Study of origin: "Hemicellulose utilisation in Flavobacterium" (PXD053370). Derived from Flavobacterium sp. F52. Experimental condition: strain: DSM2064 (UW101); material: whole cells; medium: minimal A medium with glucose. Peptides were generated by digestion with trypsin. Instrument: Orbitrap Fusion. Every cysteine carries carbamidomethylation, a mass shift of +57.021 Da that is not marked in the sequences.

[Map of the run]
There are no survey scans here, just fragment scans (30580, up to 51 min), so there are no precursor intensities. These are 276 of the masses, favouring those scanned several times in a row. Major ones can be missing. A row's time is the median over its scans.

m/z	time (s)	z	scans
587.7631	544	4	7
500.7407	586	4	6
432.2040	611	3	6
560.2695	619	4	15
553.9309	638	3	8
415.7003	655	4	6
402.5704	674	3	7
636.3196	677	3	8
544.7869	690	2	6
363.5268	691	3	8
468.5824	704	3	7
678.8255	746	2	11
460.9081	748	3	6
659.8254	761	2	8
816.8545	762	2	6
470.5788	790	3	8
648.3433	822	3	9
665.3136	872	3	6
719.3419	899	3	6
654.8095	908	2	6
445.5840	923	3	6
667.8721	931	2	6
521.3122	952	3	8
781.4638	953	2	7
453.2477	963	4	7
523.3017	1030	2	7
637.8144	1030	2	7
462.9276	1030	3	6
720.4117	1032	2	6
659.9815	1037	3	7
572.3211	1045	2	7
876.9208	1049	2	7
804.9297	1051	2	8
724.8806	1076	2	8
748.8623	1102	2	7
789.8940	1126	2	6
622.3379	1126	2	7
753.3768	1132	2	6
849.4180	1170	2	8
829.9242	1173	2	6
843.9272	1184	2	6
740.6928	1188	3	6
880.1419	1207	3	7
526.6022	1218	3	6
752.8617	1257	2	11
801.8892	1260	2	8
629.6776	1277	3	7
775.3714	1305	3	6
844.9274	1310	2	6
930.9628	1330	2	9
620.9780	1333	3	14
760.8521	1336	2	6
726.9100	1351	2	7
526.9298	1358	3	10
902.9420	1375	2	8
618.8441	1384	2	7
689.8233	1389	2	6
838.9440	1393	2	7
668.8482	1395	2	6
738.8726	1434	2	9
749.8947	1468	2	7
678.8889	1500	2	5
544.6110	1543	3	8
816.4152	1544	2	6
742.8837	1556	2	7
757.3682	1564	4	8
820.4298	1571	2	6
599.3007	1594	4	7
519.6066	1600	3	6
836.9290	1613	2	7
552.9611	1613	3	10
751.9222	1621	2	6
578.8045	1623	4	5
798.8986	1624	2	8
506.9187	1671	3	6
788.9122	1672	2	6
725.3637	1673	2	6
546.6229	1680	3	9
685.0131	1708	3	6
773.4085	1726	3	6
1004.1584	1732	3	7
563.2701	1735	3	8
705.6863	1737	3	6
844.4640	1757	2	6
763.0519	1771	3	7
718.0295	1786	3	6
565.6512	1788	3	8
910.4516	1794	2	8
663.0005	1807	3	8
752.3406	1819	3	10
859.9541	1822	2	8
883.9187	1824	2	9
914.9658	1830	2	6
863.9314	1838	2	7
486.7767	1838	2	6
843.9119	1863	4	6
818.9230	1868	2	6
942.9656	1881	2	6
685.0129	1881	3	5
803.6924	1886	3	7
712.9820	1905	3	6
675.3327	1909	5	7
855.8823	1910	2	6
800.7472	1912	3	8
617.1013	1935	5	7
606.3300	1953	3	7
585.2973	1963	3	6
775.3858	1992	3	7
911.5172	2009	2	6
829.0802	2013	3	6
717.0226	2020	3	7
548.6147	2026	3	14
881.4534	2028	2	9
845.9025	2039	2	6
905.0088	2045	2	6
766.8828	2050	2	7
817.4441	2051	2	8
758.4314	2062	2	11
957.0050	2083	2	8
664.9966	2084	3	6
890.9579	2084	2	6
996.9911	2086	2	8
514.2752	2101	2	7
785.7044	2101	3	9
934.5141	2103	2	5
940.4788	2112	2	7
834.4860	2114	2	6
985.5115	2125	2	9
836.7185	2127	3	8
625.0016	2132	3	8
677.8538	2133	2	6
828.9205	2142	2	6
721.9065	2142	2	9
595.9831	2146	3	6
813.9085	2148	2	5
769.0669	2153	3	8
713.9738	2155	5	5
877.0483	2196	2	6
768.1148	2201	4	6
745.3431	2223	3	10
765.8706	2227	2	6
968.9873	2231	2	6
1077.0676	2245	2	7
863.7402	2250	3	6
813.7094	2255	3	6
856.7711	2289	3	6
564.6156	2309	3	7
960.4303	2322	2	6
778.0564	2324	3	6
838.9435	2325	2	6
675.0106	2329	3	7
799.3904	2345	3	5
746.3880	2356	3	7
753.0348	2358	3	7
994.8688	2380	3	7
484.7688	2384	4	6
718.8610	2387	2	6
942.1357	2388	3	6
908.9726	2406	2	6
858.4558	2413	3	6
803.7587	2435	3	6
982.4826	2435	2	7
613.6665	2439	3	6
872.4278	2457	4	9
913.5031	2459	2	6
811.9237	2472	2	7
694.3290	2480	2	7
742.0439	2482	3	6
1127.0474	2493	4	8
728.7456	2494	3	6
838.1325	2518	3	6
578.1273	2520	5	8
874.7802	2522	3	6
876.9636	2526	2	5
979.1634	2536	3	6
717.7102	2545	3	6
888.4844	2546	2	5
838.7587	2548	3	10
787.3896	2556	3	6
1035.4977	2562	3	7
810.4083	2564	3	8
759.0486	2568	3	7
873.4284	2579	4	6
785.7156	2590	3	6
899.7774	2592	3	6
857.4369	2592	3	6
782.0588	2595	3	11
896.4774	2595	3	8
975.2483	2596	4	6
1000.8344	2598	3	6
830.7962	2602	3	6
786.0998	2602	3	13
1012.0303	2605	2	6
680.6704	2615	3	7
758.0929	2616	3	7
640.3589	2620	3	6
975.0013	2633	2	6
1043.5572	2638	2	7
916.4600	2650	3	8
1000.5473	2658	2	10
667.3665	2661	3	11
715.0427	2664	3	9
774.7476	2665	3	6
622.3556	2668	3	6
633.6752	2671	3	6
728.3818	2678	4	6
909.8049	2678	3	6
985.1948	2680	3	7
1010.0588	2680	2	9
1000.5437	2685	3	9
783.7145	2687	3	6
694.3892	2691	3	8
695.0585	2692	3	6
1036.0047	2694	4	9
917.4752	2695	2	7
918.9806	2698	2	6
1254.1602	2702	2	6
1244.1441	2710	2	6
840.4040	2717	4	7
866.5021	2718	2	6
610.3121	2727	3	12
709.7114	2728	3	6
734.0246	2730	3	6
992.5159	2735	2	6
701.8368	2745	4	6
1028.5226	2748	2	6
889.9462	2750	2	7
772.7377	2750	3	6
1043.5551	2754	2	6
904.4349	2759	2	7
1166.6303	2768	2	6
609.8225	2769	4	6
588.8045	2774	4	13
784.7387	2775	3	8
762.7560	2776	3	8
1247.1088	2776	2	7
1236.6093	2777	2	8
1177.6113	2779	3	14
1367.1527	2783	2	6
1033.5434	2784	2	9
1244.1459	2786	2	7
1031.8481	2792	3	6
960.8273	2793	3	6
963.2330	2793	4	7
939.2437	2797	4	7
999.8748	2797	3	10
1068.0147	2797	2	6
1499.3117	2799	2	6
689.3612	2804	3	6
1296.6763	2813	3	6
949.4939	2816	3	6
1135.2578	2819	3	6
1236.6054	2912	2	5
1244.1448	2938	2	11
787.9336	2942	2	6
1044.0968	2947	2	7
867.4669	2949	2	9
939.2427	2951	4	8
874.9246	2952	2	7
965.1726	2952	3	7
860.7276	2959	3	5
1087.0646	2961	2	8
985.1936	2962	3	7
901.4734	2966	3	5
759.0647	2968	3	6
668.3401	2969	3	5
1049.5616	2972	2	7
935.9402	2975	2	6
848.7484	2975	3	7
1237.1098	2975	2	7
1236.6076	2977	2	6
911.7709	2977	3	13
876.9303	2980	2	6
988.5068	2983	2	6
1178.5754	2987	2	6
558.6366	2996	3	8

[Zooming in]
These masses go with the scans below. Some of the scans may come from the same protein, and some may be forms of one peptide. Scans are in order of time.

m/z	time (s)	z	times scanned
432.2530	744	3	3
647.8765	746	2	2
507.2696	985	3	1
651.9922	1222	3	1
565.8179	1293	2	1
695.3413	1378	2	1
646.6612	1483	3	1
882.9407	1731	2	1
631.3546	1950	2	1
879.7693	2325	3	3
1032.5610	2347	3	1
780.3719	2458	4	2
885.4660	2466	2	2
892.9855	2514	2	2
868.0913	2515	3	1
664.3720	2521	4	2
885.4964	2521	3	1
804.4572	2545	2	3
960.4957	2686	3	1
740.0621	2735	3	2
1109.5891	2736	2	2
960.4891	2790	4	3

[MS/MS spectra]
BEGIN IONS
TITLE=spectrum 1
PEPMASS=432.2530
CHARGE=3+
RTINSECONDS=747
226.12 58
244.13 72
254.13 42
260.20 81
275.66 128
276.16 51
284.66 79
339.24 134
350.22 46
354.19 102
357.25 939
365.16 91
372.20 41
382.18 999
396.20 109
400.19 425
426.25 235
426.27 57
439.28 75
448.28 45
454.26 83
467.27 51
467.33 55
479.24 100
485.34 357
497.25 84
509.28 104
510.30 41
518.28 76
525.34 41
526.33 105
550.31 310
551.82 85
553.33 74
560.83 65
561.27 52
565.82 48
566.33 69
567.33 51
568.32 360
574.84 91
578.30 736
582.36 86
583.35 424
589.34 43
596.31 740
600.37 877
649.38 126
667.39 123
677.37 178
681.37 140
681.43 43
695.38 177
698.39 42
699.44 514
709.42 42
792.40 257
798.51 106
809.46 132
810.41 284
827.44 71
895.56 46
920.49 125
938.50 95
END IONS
Peptide candidates:
#1 ENRPVVDKPIK (almost certain)
Explained peaks:
y2	260.20
y3	357.25
y4	485.34
y5	600.37
y6	699.44
y6^2+	350.22
y7	798.51
y8	895.56
y8^2+	448.28
y9^2+	526.33
y10^2+	583.35
b3	400.19
b4	497.25
b5	596.31
b6	695.38
b7	810.41
b8	938.50
b9^2+	518.28
y3-H2O	339.24
y4-H2O	467.33
y5-H2O	582.36
y6-H2O	681.43
y8-H2O^2+	439.28
y10-NH3^2+	574.84
b3-H2O	382.18
b4-H2O	479.24
b5-H2O	578.30
b6-H2O	677.37
b7-H2O	792.40
b8-H2O	920.49
b9-H2O^2+	509.28
b10-H2O^2+	565.82
a3	372.20
a5	568.32
a6	667.39
precursor-H2O^3+	426.25
int. DK	244.13
int. DKPI	454.26
int. NRPV	467.27

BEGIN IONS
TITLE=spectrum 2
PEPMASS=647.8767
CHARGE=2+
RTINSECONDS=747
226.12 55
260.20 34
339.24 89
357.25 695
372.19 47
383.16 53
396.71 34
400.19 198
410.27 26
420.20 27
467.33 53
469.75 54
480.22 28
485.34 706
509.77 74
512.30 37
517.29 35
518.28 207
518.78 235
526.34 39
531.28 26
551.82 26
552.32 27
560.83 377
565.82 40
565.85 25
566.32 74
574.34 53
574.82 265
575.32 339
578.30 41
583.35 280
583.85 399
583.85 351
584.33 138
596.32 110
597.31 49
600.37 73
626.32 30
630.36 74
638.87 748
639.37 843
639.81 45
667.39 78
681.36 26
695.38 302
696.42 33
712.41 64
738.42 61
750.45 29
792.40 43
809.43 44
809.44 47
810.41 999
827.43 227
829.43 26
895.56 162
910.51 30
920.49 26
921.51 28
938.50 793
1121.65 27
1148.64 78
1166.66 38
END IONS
The same neutral mass as scan 1, in a different charge state and at about the same time. Recurring here: scan 1's b9^2+, y2, y3, y4, y5, y8, y9^2+ and y10^2+.
Peptide candidates:
#1 ENRPVVDKPIK (almost certain)
Explained peaks:
y2	260.20
y3	357.25
y4	485.34
y5	600.37
y8	895.56
y9^2+	526.34
y10^2+	583.35
b3	400.19
b5	596.32
b6	695.38
b7	810.41
b8	938.50
b8^2+	469.75
b9^2+	518.28
b10	1148.64
b10^2+	574.82
y3-H2O	339.24
y4-H2O	467.33
y10-H2O^2+	574.34
b3-NH3	383.16
b4-NH3	480.22
b5-H2O	578.30
b7-H2O	792.40
b7-H2O^2+	396.71
b8-H2O	920.49
b9-NH3^2+	509.77
b10-H2O^2+	565.82
b10-NH3^2+	566.32
a3	372.19
a6	667.39
precursor-H2O^2+	638.87
precursor-NH3^2+	639.37
b9^2+ isotope	518.78
b10^2+ isotope	575.32
y10^2+ isotope	583.85

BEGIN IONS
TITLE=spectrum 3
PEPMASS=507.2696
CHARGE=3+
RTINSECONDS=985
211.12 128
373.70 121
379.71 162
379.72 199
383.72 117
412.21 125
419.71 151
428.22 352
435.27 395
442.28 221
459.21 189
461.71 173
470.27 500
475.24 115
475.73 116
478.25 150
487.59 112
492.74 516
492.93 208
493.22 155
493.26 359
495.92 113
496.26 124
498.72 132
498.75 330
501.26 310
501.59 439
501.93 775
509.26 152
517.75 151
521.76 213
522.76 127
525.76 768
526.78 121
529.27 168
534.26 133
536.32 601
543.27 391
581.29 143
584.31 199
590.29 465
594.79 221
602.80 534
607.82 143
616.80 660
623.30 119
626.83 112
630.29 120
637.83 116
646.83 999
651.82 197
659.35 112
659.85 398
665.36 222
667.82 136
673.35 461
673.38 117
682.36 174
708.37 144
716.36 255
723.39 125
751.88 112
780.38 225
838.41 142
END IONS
Peptide candidates:
#1 ARLENRDETFIR (almost certain)
Explained peaks:
y3	435.27
y4	536.32
y5	665.36
y6	780.38
y8^2+	525.76
y9^2+	590.29
y10^2+	646.83
b4	470.27
b5	584.31
b7^2+	428.22
b8^2+	492.74
b9^2+	543.27
b10^2+	616.80
b11^2+	673.35
y9-H2O^2+	581.29
y10-H2O^2+	637.83
y11-NH3^2+	716.36
b2-NH3	211.12
b6-NH3	723.39
b7-NH3	838.41
b7-NH3^2+	419.71
b9-H2O^2+	534.26
a4	442.28
precursor-H2O^3+	501.26
precursor-NH3^3+	501.59
precursor-NH3^3+ isotope	501.93

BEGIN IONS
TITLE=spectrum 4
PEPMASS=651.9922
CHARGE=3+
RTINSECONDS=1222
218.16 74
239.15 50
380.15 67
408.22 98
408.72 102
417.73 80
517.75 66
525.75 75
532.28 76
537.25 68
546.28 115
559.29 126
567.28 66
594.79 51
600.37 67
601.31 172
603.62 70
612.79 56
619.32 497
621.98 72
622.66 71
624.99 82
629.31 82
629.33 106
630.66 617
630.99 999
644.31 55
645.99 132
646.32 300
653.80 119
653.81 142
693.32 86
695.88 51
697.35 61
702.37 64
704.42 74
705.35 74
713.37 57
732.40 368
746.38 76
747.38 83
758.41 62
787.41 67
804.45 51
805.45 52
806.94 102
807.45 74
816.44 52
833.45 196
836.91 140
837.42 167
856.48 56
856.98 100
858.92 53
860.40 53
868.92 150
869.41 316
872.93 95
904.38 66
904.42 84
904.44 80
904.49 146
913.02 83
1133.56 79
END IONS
Peptide candidates:
#1 RVEFSITANDKM[Oxidation]VNDAK (almost certain)
Explained peaks:
y5	546.28
y6	693.32
y9^2+	525.75
b4	532.28
b5	619.32
b6	732.40
b7	833.45
b8	904.49
b10	1133.56
b10^2+	567.28
b15^2+	868.92
b16^2+	904.44
y6-CH4SO	629.33
b2-NH3	239.15
b5-H2O	601.31
b7-H2O^2+	408.22
b7-NH3^2+	408.72
b15-NH3^2+	860.40
a7	805.45
precursor-CH4SO^3+	630.66
precursor-H2O^3+	645.99
precursor-NH3^3+	646.32
precursor-CH4SO^3+ isotope	630.99

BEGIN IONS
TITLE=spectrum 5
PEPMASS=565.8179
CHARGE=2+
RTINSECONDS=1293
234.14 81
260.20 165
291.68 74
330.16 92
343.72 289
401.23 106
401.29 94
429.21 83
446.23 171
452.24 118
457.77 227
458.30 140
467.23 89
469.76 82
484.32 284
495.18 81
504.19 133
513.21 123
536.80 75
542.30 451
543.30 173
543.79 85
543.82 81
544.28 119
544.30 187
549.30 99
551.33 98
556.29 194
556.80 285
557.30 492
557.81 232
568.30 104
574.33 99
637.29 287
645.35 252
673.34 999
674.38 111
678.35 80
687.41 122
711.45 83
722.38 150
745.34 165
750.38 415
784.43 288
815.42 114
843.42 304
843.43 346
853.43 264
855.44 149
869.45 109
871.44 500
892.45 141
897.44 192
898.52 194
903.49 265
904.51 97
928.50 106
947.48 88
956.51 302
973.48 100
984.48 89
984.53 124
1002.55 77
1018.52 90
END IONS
Peptide candidates:
#1 RGNTLMPTLK (highly likely)
Explained peaks:
y2	260.20
y4	458.30
b4	429.21
b5	542.30
b6	673.34
b8	871.44
b9	984.53
y9-H2O	956.51
b8-H2O	853.43
a6	645.35
precursor-NH3^2+	557.30
Another precursor seems to contribute: RSEYTLFSK (2+, m/z 565.79): y2 234.14, b5 637.29, b6 750.38, b7 897.44, b8 984.48

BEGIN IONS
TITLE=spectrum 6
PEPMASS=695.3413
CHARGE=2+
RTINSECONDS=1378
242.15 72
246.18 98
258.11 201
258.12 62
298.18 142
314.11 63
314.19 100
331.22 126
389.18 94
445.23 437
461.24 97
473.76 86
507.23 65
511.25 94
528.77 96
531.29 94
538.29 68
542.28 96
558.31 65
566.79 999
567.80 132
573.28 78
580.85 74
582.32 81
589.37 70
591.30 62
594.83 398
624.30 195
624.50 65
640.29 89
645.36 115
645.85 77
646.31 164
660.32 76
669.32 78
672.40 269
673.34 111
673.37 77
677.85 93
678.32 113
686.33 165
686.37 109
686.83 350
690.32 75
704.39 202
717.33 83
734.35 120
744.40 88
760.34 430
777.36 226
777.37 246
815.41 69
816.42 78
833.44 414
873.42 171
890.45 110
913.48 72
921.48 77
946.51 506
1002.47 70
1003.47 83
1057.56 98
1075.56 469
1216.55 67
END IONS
Peptide candidates:
#1 AADIEIGEMERR (almost certain)
Explained peaks:
y2	331.22
y4	591.30
y6	777.37
y6^2+	389.18
y7	890.45
y9^2+	566.79
y10^2+	624.30
b3	258.11
y2-NH3	314.19
y4-H2O	573.28
y6-NH3	760.34
y7-NH3	873.42
y8-NH3	1002.47
precursor-H2O^2+	686.33
precursor-NH3^2+	686.83
y8-NH3 isotope	1003.47

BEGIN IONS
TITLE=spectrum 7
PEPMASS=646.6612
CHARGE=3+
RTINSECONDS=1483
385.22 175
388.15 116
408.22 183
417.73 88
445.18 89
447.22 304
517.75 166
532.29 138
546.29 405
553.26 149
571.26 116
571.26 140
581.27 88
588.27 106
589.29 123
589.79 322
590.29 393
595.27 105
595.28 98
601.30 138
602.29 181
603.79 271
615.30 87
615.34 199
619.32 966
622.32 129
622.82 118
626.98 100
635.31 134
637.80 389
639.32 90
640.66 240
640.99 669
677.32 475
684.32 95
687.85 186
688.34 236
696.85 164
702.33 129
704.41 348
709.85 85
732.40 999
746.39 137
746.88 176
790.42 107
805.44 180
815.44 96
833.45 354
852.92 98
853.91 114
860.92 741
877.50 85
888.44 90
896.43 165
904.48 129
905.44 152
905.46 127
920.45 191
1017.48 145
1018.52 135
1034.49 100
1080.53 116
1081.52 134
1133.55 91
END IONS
Compared with scan 4, the neutral mass is about 15.99 Da lighter. Shared peaks include that scan's b4, b5, b6, b7, b8, b10 and y5. Shifted by that mass, divided by the ion's charge: scan 4's b15^2+ to 860.92, b16^2+ to 896.43, y6 to 677.32, y9^2+ to 517.75.
Peptide candidates:
#1 RVEFSITANDKMVNDAK (almost certain)
Explained peaks:
y4	447.22
y5	546.29
y6	677.32
y7	805.44
y8	920.45
y9	1034.49
y9^2+	517.75
y10^2+	553.26
y11^2+	603.79
b3	385.22
b4	532.29
b5	619.32
b6	732.40
b7	833.45
b8	904.48
b9	1018.52
b10	1133.55
b12^2+	696.85
b13^2+	746.39
b15^2+	860.92
b16^2+	896.43
y9-NH3	1017.48
y11-NH3^2+	595.28
b5-H2O	601.30
b5-NH3	602.29
b7-H2O	815.44
b7-H2O^2+	408.22
b11-H2O^2+	622.32
b11-NH3^2+	622.82
b12-H2O^2+	687.85
b12-NH3^2+	688.34
a6	704.41
precursor-H2O^3+	640.66
precursor-NH3^3+	640.99
b13^2+ isotope	746.88

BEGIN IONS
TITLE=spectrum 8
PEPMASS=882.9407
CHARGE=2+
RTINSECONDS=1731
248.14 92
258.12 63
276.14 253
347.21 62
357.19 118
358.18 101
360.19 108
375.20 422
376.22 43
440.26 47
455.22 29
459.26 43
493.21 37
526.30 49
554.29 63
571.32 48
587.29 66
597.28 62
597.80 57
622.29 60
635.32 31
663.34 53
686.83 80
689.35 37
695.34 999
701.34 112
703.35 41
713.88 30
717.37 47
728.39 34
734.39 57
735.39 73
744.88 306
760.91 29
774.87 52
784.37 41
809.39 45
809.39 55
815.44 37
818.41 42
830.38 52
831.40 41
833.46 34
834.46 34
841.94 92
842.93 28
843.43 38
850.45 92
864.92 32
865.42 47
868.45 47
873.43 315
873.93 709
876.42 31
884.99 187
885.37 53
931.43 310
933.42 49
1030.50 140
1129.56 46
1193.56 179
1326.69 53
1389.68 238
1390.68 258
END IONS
Peptide candidates: no confident match
Part of the spectrum fits: QFVPVYVTENM[Oxidation]VGHK (2+, m/z 882.44): b2 276.14, b3 375.20, y4 440.26, y6 701.34, b6 734.39, y7 830.38, b7 833.46, y8 931.43, y9 1030.50, y10 1193.56, y12 1389.68

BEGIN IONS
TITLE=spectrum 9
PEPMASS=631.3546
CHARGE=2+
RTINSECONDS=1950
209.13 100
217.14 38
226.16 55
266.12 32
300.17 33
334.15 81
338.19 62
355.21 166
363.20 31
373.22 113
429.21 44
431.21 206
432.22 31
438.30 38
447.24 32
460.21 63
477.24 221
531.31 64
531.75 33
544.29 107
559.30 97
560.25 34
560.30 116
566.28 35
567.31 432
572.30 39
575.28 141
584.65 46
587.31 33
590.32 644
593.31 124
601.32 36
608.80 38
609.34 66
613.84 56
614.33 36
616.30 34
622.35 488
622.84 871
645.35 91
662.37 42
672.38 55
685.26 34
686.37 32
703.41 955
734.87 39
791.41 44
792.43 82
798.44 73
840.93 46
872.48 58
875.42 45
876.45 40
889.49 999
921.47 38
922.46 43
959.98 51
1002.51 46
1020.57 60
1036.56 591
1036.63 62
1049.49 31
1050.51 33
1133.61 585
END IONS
Peptide candidates:
#1 KPFWIINTSR (almost certain)
From: D-isomer specific 2-hydroxyacid dehydrogenase (NU08_2989, A0A444VX21, Flavobacterium anhuiense)
Explained peaks:
y3	363.20
y4	477.24
y5	590.32
y6	703.41
y7	889.49
y8	1036.56
y9	1133.61
y9^2+	567.31
b2	226.16
b3	373.22
b4	559.30
b5	672.38
y6-NH3	686.37
b2-NH3	209.13
b3-H2O	355.21
a4	531.31
precursor-H2O^2+	622.35
precursor-NH3^2+	622.84
int. FW	334.15
int. PFW	431.21
int. FWI	447.24
int. PFWI	544.29

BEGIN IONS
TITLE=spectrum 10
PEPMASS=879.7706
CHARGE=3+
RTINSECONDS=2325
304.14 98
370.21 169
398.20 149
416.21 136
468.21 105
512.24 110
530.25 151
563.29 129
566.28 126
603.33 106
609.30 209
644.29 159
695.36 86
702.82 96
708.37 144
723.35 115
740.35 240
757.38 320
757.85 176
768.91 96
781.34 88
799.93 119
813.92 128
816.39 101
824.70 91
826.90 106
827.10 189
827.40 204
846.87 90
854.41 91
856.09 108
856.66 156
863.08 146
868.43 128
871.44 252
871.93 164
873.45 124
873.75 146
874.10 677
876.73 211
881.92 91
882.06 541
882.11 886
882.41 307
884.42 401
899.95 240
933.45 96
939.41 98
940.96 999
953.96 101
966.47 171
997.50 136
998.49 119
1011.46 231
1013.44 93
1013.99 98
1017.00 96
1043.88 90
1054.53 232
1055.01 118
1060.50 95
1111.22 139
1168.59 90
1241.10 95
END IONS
Peptide candidates: no reliable match

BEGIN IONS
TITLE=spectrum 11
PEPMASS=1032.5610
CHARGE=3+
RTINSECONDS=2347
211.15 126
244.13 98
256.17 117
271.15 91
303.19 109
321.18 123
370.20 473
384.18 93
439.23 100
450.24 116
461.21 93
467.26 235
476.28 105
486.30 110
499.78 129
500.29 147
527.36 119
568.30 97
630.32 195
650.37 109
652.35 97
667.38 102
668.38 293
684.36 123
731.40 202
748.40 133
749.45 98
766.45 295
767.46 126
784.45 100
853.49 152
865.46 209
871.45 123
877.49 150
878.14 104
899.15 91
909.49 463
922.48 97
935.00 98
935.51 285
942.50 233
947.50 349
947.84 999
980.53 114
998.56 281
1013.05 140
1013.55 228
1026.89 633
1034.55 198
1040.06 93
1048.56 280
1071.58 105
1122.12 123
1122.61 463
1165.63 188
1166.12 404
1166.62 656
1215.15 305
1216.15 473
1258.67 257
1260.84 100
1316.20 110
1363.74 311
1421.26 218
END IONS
Peptide candidates: none found

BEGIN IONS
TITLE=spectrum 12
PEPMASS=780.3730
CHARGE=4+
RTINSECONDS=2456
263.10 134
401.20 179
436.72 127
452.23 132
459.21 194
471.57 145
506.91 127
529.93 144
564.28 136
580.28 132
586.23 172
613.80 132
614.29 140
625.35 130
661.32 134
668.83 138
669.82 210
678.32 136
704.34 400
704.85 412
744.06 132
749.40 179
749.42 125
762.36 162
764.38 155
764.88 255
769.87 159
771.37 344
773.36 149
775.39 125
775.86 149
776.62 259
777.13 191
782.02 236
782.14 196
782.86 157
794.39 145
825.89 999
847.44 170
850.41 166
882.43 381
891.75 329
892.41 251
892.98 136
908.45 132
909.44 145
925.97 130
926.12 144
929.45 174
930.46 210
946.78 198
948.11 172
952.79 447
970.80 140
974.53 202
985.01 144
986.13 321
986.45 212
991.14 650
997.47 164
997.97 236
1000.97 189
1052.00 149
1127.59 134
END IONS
Peptide candidates:
#1 FDAIRPFYDTEINEALHDVVNHPM[Oxidation]MK (about even)
#2 FDAIRPFYDTEINEALHDVVNHPMM[Oxidation]K (about even)
Positional isomers that this scan does not fully resolve.
Explained peaks (top candidate):
y11^2+	668.83
y12^2+	704.34
y14^2+	825.89
y15^2+	882.43
y17^2+	997.47
y24^3+	952.79
y25^3+	991.14
b2	263.10
b7	847.44
b10^2+	613.80
b11^2+	678.32
b13-H2O^2+	782.86
precursor-H2O^4+	775.86
int. DTEI	459.21
y12^2+ isotope	704.85
y17^2+ isotope	997.97

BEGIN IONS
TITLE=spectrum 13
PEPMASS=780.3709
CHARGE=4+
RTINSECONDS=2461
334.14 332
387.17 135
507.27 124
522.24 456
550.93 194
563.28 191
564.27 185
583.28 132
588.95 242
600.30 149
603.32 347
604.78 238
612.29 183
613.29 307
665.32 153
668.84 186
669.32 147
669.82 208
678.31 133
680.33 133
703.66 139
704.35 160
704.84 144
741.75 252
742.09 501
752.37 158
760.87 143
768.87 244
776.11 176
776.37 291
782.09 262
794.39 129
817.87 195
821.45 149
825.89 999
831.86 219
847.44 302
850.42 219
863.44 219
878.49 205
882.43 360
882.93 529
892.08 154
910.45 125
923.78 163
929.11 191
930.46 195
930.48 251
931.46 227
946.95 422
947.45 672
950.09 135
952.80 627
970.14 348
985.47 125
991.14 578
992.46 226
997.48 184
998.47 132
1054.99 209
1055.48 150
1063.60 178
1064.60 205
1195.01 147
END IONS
Peptide candidates:
#1 FDAIRPFYDTEINEALHDVVNHPMM[Oxidation]K (about even)
#2 FDAIRPFYDTEINEALHDVVNHPM[Oxidation]MK (about even)
Positional isomers that this scan does not fully resolve.
Explained peaks (top candidate):
y4	522.24
y6^2+	387.17
y10^2+	612.29
y11^2+	668.84
y12^2+	704.35
y13^2+	768.87
y14^2+	825.89
y14^3+	550.93
y15^2+	882.43
y16^2+	946.95
y17^2+	997.48
y17^3+	665.32
y18^2+	1054.99
y18^3+	703.66
y23^3+	929.11
y24^3+	952.80
y25^3+	991.14
b3	334.14
b5	603.32
b7	847.44
b9^2+	563.28
b11^2+	678.31
b10-H2O^2+	604.78
b11-H2O^2+	669.32
precursor-NH3^4+	776.11
b11-H2O^2+ isotope	669.82
y15^2+ isotope	882.93
y16^2+ isotope	947.45

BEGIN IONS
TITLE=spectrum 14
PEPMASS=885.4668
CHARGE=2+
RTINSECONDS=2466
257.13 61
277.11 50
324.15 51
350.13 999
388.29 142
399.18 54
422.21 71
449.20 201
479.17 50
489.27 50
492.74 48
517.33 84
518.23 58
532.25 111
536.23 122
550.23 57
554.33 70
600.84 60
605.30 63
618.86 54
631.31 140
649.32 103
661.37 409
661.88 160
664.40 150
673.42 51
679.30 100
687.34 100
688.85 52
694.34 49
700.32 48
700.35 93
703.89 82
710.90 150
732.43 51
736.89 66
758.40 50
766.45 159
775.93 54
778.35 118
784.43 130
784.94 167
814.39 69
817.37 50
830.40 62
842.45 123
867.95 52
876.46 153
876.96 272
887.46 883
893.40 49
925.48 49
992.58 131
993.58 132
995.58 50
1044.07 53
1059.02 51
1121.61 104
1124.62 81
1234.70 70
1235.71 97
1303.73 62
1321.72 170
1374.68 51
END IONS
Peptide candidates:
#1 SDFVSLENLTFELKK (almost certain)
Explained peaks:
y3	388.29
y4	517.33
y5	664.40
y8	992.58
y9	1121.61
y10	1234.70
y11	1321.72
y11^2+	661.37
y12^2+	710.90
y13^2+	784.43
b3	350.13
b4	449.20
b5	536.23
b6	649.32
b7	778.35
y11-H2O	1303.73
y13-NH3^2+	775.93
b5-H2O	518.23
b6-H2O	631.31
precursor-H2O^2+	876.46
precursor-NH3^2+	876.96
int. FE	277.11
y13^2+ isotope	784.94
y8 isotope	993.58
y10 isotope	1235.71

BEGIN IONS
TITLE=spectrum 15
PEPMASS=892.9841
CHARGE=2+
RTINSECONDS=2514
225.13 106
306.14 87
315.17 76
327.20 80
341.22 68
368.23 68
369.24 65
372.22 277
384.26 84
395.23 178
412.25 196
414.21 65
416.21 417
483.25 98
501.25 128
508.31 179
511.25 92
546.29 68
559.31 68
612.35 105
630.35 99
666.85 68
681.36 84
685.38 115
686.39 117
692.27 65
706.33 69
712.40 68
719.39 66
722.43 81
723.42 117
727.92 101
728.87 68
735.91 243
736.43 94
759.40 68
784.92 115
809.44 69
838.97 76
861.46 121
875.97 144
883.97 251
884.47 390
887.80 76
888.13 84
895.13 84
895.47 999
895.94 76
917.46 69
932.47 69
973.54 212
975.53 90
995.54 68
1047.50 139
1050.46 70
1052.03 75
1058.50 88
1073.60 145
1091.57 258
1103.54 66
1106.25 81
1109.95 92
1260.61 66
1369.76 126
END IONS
Peptide candidates:
#1 QLGLLNVDFGNIEPQK (highly likely)
Explained peaks:
y3	372.22
y4	501.25
y8	932.47
y9	1047.50
y11	1260.61
b4	412.25
y4-H2O	483.25
b4-NH3	395.23
b5-NH3	508.31
a4	384.26
precursor-H2O^2+	883.97
precursor-NH3^2+	884.47
int. LNV	327.20
int. LLN	341.22

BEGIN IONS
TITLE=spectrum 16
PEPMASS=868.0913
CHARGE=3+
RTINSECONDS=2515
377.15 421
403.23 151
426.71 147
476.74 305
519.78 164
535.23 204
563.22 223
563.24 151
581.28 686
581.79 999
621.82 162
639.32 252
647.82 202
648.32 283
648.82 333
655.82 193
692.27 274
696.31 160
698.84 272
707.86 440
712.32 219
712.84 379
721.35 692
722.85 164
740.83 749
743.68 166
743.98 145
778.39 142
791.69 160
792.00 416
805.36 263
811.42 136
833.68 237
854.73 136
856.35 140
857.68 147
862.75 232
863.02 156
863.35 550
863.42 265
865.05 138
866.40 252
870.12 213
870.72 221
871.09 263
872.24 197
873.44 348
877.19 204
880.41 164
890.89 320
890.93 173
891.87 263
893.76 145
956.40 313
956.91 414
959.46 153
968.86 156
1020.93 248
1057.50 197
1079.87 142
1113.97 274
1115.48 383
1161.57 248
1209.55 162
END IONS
Peptide candidates:
#1 KPINEAGQNLNDFPWNDVFEVR (about even)
Explained peaks:
y3	403.23
y9	1161.57
y9^2+	581.28
b9^2+	476.74
b12^2+	647.82
b13^2+	721.35
b13-NH3^2+	712.84
b12^2+ isotope	648.32
b12^2+ 2nd isotope	648.82

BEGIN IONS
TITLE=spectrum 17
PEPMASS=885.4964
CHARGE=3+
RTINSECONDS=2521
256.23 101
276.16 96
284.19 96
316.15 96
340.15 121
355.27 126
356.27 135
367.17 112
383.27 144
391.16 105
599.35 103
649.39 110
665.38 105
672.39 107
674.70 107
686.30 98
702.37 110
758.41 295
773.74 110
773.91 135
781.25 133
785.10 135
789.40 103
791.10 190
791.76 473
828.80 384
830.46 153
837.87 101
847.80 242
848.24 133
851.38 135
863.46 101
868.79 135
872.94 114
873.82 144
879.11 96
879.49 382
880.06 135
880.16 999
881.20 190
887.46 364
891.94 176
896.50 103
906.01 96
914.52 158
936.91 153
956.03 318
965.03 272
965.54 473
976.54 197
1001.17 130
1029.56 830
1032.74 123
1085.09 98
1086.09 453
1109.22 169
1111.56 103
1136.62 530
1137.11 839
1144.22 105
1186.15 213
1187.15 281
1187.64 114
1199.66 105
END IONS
Peptide candidates:
#1 IGIVTNQTGILSDKTHLVDFLLEK (highly likely)
Explained peaks:
y2	276.16
y5	649.39
y16^2+	914.52
y17^2+	965.03
y19^2+	1086.09
y20^2+	1136.62
y21^2+	1186.15
y21^3+	791.10
y22^3+	828.80
y23^3+	847.80
b3	284.19
b4	383.27
b17^2+	896.50
y16-NH3^2+	906.01
y17-H2O^2+	956.03
a4	355.27
precursor-H2O^3+	879.49
y17^2+ isotope	965.54
y20^2+ isotope	1137.11

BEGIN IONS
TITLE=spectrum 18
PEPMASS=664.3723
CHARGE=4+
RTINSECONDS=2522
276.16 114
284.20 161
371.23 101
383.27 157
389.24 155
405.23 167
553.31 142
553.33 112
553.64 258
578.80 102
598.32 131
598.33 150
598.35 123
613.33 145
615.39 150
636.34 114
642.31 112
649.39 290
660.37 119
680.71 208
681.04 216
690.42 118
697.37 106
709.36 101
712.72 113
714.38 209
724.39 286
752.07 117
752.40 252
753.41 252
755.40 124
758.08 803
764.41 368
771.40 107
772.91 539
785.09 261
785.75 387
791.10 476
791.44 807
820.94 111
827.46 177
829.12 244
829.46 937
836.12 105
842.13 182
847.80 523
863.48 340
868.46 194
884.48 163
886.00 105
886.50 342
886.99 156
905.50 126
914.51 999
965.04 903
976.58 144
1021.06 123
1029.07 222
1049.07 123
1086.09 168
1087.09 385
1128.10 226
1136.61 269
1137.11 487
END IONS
Same neutral mass as scan 17, at another charge and at about the same time. Recurring here: scan 17's y2, y5, y16^2+, y17^2+, y19^2+, y20^2+, y21^3+ and y23^3+.
Peptide candidates:
#1 IGIVTNQTGILSDKTHLVDFLLEK (almost certain)
Explained peaks:
y2	276.16
y3	389.24
y5	649.39
y6	764.41
y7	863.48
y8	976.58
y13^2+	772.91
y14^2+	829.46
y14^3+	553.31
y15^2+	886.00
y16^2+	914.51
y17^2+	965.04
y18^2+	1029.07
y19^2+	1086.09
y19^3+	724.39
y20^2+	1136.61
y20^3+	758.08
y21^3+	791.10
y23^3+	847.80
b3	284.20
b4	383.27
b6	598.35
b8	827.46
b9	884.48
y3-H2O	371.23
y14-NH3^2+	820.94
y16-H2O^2+	905.50
y20-NH3^2+	1128.10
y14^3+ isotope	553.64
y21^3+ isotope	791.44
y20^2+ isotope	1137.11

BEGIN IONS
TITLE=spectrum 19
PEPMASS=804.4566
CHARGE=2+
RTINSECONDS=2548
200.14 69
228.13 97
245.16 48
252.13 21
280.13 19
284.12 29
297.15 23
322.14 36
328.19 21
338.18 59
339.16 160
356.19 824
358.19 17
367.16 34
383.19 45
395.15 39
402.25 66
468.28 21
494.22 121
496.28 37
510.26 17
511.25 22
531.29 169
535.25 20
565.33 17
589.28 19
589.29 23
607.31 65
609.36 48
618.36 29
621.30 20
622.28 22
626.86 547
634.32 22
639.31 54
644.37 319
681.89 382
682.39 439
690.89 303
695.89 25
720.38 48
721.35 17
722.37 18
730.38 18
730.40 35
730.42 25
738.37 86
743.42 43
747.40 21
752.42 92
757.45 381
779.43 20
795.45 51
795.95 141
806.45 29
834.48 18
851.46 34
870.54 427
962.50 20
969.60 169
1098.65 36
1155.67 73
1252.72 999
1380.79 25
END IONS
Peptide candidates:
#1 NLQPGEVLLLENLR (almost certain)
Explained peaks:
y3	402.25
y4	531.29
y5	644.37
y6	757.45
y7	870.54
y8	969.60
y9	1098.65
y10	1155.67
y11	1252.72
y11^2+	626.86
y12^2+	690.89
b2	228.13
b3	356.19
b5	510.26
b6	639.31
b7	738.37
b8	851.46
y12-H2O^2+	681.89
b3-H2O	338.18
b3-NH3	339.16
b6-H2O	621.30
b6-NH3	622.28
b7-NH3	721.35
a2	200.14
a3	328.19
precursor-H2O^2+	795.45
precursor-NH3^2+	795.95
int. PGE	284.12
int. PGEV	383.19
int. PGEVL	496.28
int. PGEVLL	609.36
y12-H2O^2+ isotope	682.39

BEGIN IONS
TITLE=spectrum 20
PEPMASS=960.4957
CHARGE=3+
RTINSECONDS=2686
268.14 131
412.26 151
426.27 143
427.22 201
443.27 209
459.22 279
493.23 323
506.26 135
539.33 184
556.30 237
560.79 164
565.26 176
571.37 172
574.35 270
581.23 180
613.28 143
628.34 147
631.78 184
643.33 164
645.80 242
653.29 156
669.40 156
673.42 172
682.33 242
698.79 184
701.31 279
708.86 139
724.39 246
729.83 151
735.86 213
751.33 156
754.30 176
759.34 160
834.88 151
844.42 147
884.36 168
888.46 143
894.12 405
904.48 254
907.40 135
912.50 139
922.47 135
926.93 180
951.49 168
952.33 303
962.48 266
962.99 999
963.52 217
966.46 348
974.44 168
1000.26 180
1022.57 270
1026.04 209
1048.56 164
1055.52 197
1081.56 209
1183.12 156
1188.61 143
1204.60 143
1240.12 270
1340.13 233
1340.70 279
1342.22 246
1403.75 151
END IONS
Peptide candidates:
#1 SISIDDSLLEDKEQLEDYLVVTLNK (about even)
Explained peaks:
y5	574.35
y6	673.42
y18^2+	1081.56
y21^2+	1240.12
b6-H2O	613.28
b10-H2O	1055.52

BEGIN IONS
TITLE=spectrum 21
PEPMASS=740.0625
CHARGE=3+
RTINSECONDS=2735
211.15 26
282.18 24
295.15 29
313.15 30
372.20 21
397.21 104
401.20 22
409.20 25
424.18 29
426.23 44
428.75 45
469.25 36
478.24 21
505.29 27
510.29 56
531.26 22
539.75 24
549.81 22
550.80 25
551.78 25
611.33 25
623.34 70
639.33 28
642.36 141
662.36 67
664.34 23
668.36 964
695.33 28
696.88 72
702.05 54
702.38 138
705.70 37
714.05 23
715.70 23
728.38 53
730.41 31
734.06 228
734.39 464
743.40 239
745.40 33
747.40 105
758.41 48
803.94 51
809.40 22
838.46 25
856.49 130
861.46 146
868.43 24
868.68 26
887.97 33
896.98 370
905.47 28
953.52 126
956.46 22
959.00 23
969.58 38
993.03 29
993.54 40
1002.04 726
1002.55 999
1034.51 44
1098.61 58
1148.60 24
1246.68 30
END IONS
Peptide candidates:
#1 NTPIADLTFFELLTHTSGLK (almost certain)
Explained peaks:
y5	505.29
y6	642.36
y7	743.40
y7^2+	372.20
y8	856.49
y8^2+	428.75
y9	969.58
y10	1098.61
y10^2+	549.81
y11^2+	623.34
y12^2+	696.88
y13^2+	747.40
y14^2+	803.94
y15^2+	861.46
y16^2+	896.98
y17^2+	953.52
y18^2+	1002.04
y18^3+	668.36
y19^3+	702.05
b3	313.15
b4	426.23
y8-H2O	838.46
y16-H2O^2+	887.97
y18-H2O^2+	993.03
y18-NH3^2+	993.54
b3-H2O	295.15
b4-NH3	409.20
b8-NH3	809.40
b9-NH3	956.46
precursor-H2O^3+	734.06
precursor-NH3^3+	734.39
int. PI	211.15
int. PIA	282.18
int. FFE	424.18
int. PIADL	510.29
int. PIADLT	611.33
y18^2+ isotope	1002.55

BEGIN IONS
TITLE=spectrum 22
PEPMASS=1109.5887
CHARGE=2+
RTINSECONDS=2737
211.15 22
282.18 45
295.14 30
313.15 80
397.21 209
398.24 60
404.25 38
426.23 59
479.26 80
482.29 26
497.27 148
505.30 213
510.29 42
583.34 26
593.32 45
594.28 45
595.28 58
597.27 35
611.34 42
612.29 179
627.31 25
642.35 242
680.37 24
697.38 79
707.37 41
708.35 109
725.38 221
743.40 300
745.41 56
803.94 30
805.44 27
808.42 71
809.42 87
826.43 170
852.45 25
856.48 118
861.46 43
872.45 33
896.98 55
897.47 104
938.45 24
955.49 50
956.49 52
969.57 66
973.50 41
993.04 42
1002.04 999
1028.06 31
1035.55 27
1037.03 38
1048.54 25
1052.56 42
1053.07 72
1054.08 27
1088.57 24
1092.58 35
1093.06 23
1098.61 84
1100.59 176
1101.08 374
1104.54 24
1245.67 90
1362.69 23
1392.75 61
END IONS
Same neutral mass as scan 21, in a different charge state and at about the same time. Shared peaks include scan 21's y7, y8, y9, y10, y14^2+, y15^2+, y16^2+ and y18^2+.
Peptide candidates:
#1 NTPIADLTFFELLTHTSGLK (almost certain)
Explained peaks:
y4	404.25
y5	505.30
y6	642.35
y7	743.40
y8	856.48
y9	969.57
y10	1098.61
y11	1245.67
y12	1392.75
y14^2+	803.94
y15^2+	861.46
y16^2+	896.98
y18^2+	1002.04
y19^2+	1052.56
b3	313.15
b4	426.23
b5	497.27
b6	612.29
b7	725.38
b8	826.43
b9	973.50
b12	1362.69
y15-H2O^2+	852.45
y18-H2O^2+	993.04
b3-H2O	295.14
b5-H2O	479.26
b6-H2O	594.28
b6-NH3	595.28
b7-H2O	707.37
b7-NH3	708.35
b8-H2O	808.42
b9-H2O	955.49
a4	398.24
a7	697.38
precursor-H2O^2+	1100.59
precursor-NH3^2+	1101.08
int. PIA	282.18
int. PIAD	397.21
int. PIADL	510.29
int. PIADLT	611.34
y16^2+ isotope	897.47
b9-H2O isotope	956.49
y19^2+ isotope	1053.07

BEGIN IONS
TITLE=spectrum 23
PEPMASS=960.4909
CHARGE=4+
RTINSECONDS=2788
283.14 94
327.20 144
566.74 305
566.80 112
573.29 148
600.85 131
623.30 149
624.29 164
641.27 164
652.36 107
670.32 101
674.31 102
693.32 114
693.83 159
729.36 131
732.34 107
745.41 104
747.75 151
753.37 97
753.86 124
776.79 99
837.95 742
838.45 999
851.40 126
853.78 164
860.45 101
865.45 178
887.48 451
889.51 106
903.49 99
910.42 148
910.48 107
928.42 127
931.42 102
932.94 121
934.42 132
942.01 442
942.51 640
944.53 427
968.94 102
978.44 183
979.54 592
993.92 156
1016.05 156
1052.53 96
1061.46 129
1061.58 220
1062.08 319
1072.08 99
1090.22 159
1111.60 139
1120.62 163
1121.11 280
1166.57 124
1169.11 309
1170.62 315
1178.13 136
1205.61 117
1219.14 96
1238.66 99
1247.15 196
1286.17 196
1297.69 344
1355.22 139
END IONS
Peptide candidates:
#1 NLVDMLDEMAITGVDTYAIVPEFTPEETKLIDKK (highly likely)
Explained peaks:
y10^2+	600.85
y14^2+	837.95
y15^2+	887.48
y17^2+	979.54
y19^2+	1111.60
y20^2+	1169.11
y22^2+	1247.15
y23^2+	1297.69
y23^3+	865.45
b3	327.20
b9	1061.46
y22-NH3^2+	1238.66
y14^2+ isotope	838.45

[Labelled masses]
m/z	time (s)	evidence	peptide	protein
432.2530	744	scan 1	ENRPVVDKPIK	-
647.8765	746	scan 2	ENRPVVDKPIK	-
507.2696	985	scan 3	ARLENRDETFIR	-
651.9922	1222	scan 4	RVEFSITANDKM[Oxidation]VNDAK	-
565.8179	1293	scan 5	RGNTLMPTLK	-
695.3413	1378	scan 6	AADIEIGEMERR	-
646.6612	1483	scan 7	RVEFSITANDKMVNDAK	-
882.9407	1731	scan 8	not assigned	-
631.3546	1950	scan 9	KPFWIINTSR	D-isomer specific 2-hydroxyacid dehydrogenase (A0A444VX21)
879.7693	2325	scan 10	not assigned	-
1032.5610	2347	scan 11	not assigned	-
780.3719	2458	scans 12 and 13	FDAIRPFYDTEINEALHDVVNHPMM[Oxidation]K (site uncertain)	-
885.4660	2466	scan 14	SDFVSLENLTFELKK	-
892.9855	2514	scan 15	QLGLLNVDFGNIEPQK	-
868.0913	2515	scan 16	KPINEAGQNLNDFPWNDVFEVR (uncertain)	-
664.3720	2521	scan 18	IGIVTNQTGILSDKTHLVDFLLEK	-
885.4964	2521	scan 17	IGIVTNQTGILSDKTHLVDFLLEK	-
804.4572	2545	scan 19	NLQPGEVLLLENLR	-
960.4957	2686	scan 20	SISIDDSLLEDKEQLEDYLVVTLNK (uncertain)	-
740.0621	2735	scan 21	NTPIADLTFFELLTHTSGLK	-
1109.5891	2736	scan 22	NTPIADLTFFELLTHTSGLK	-
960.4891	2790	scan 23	NLVDMLDEMAITGVDTYAIVPEFTPEETKLIDKK	-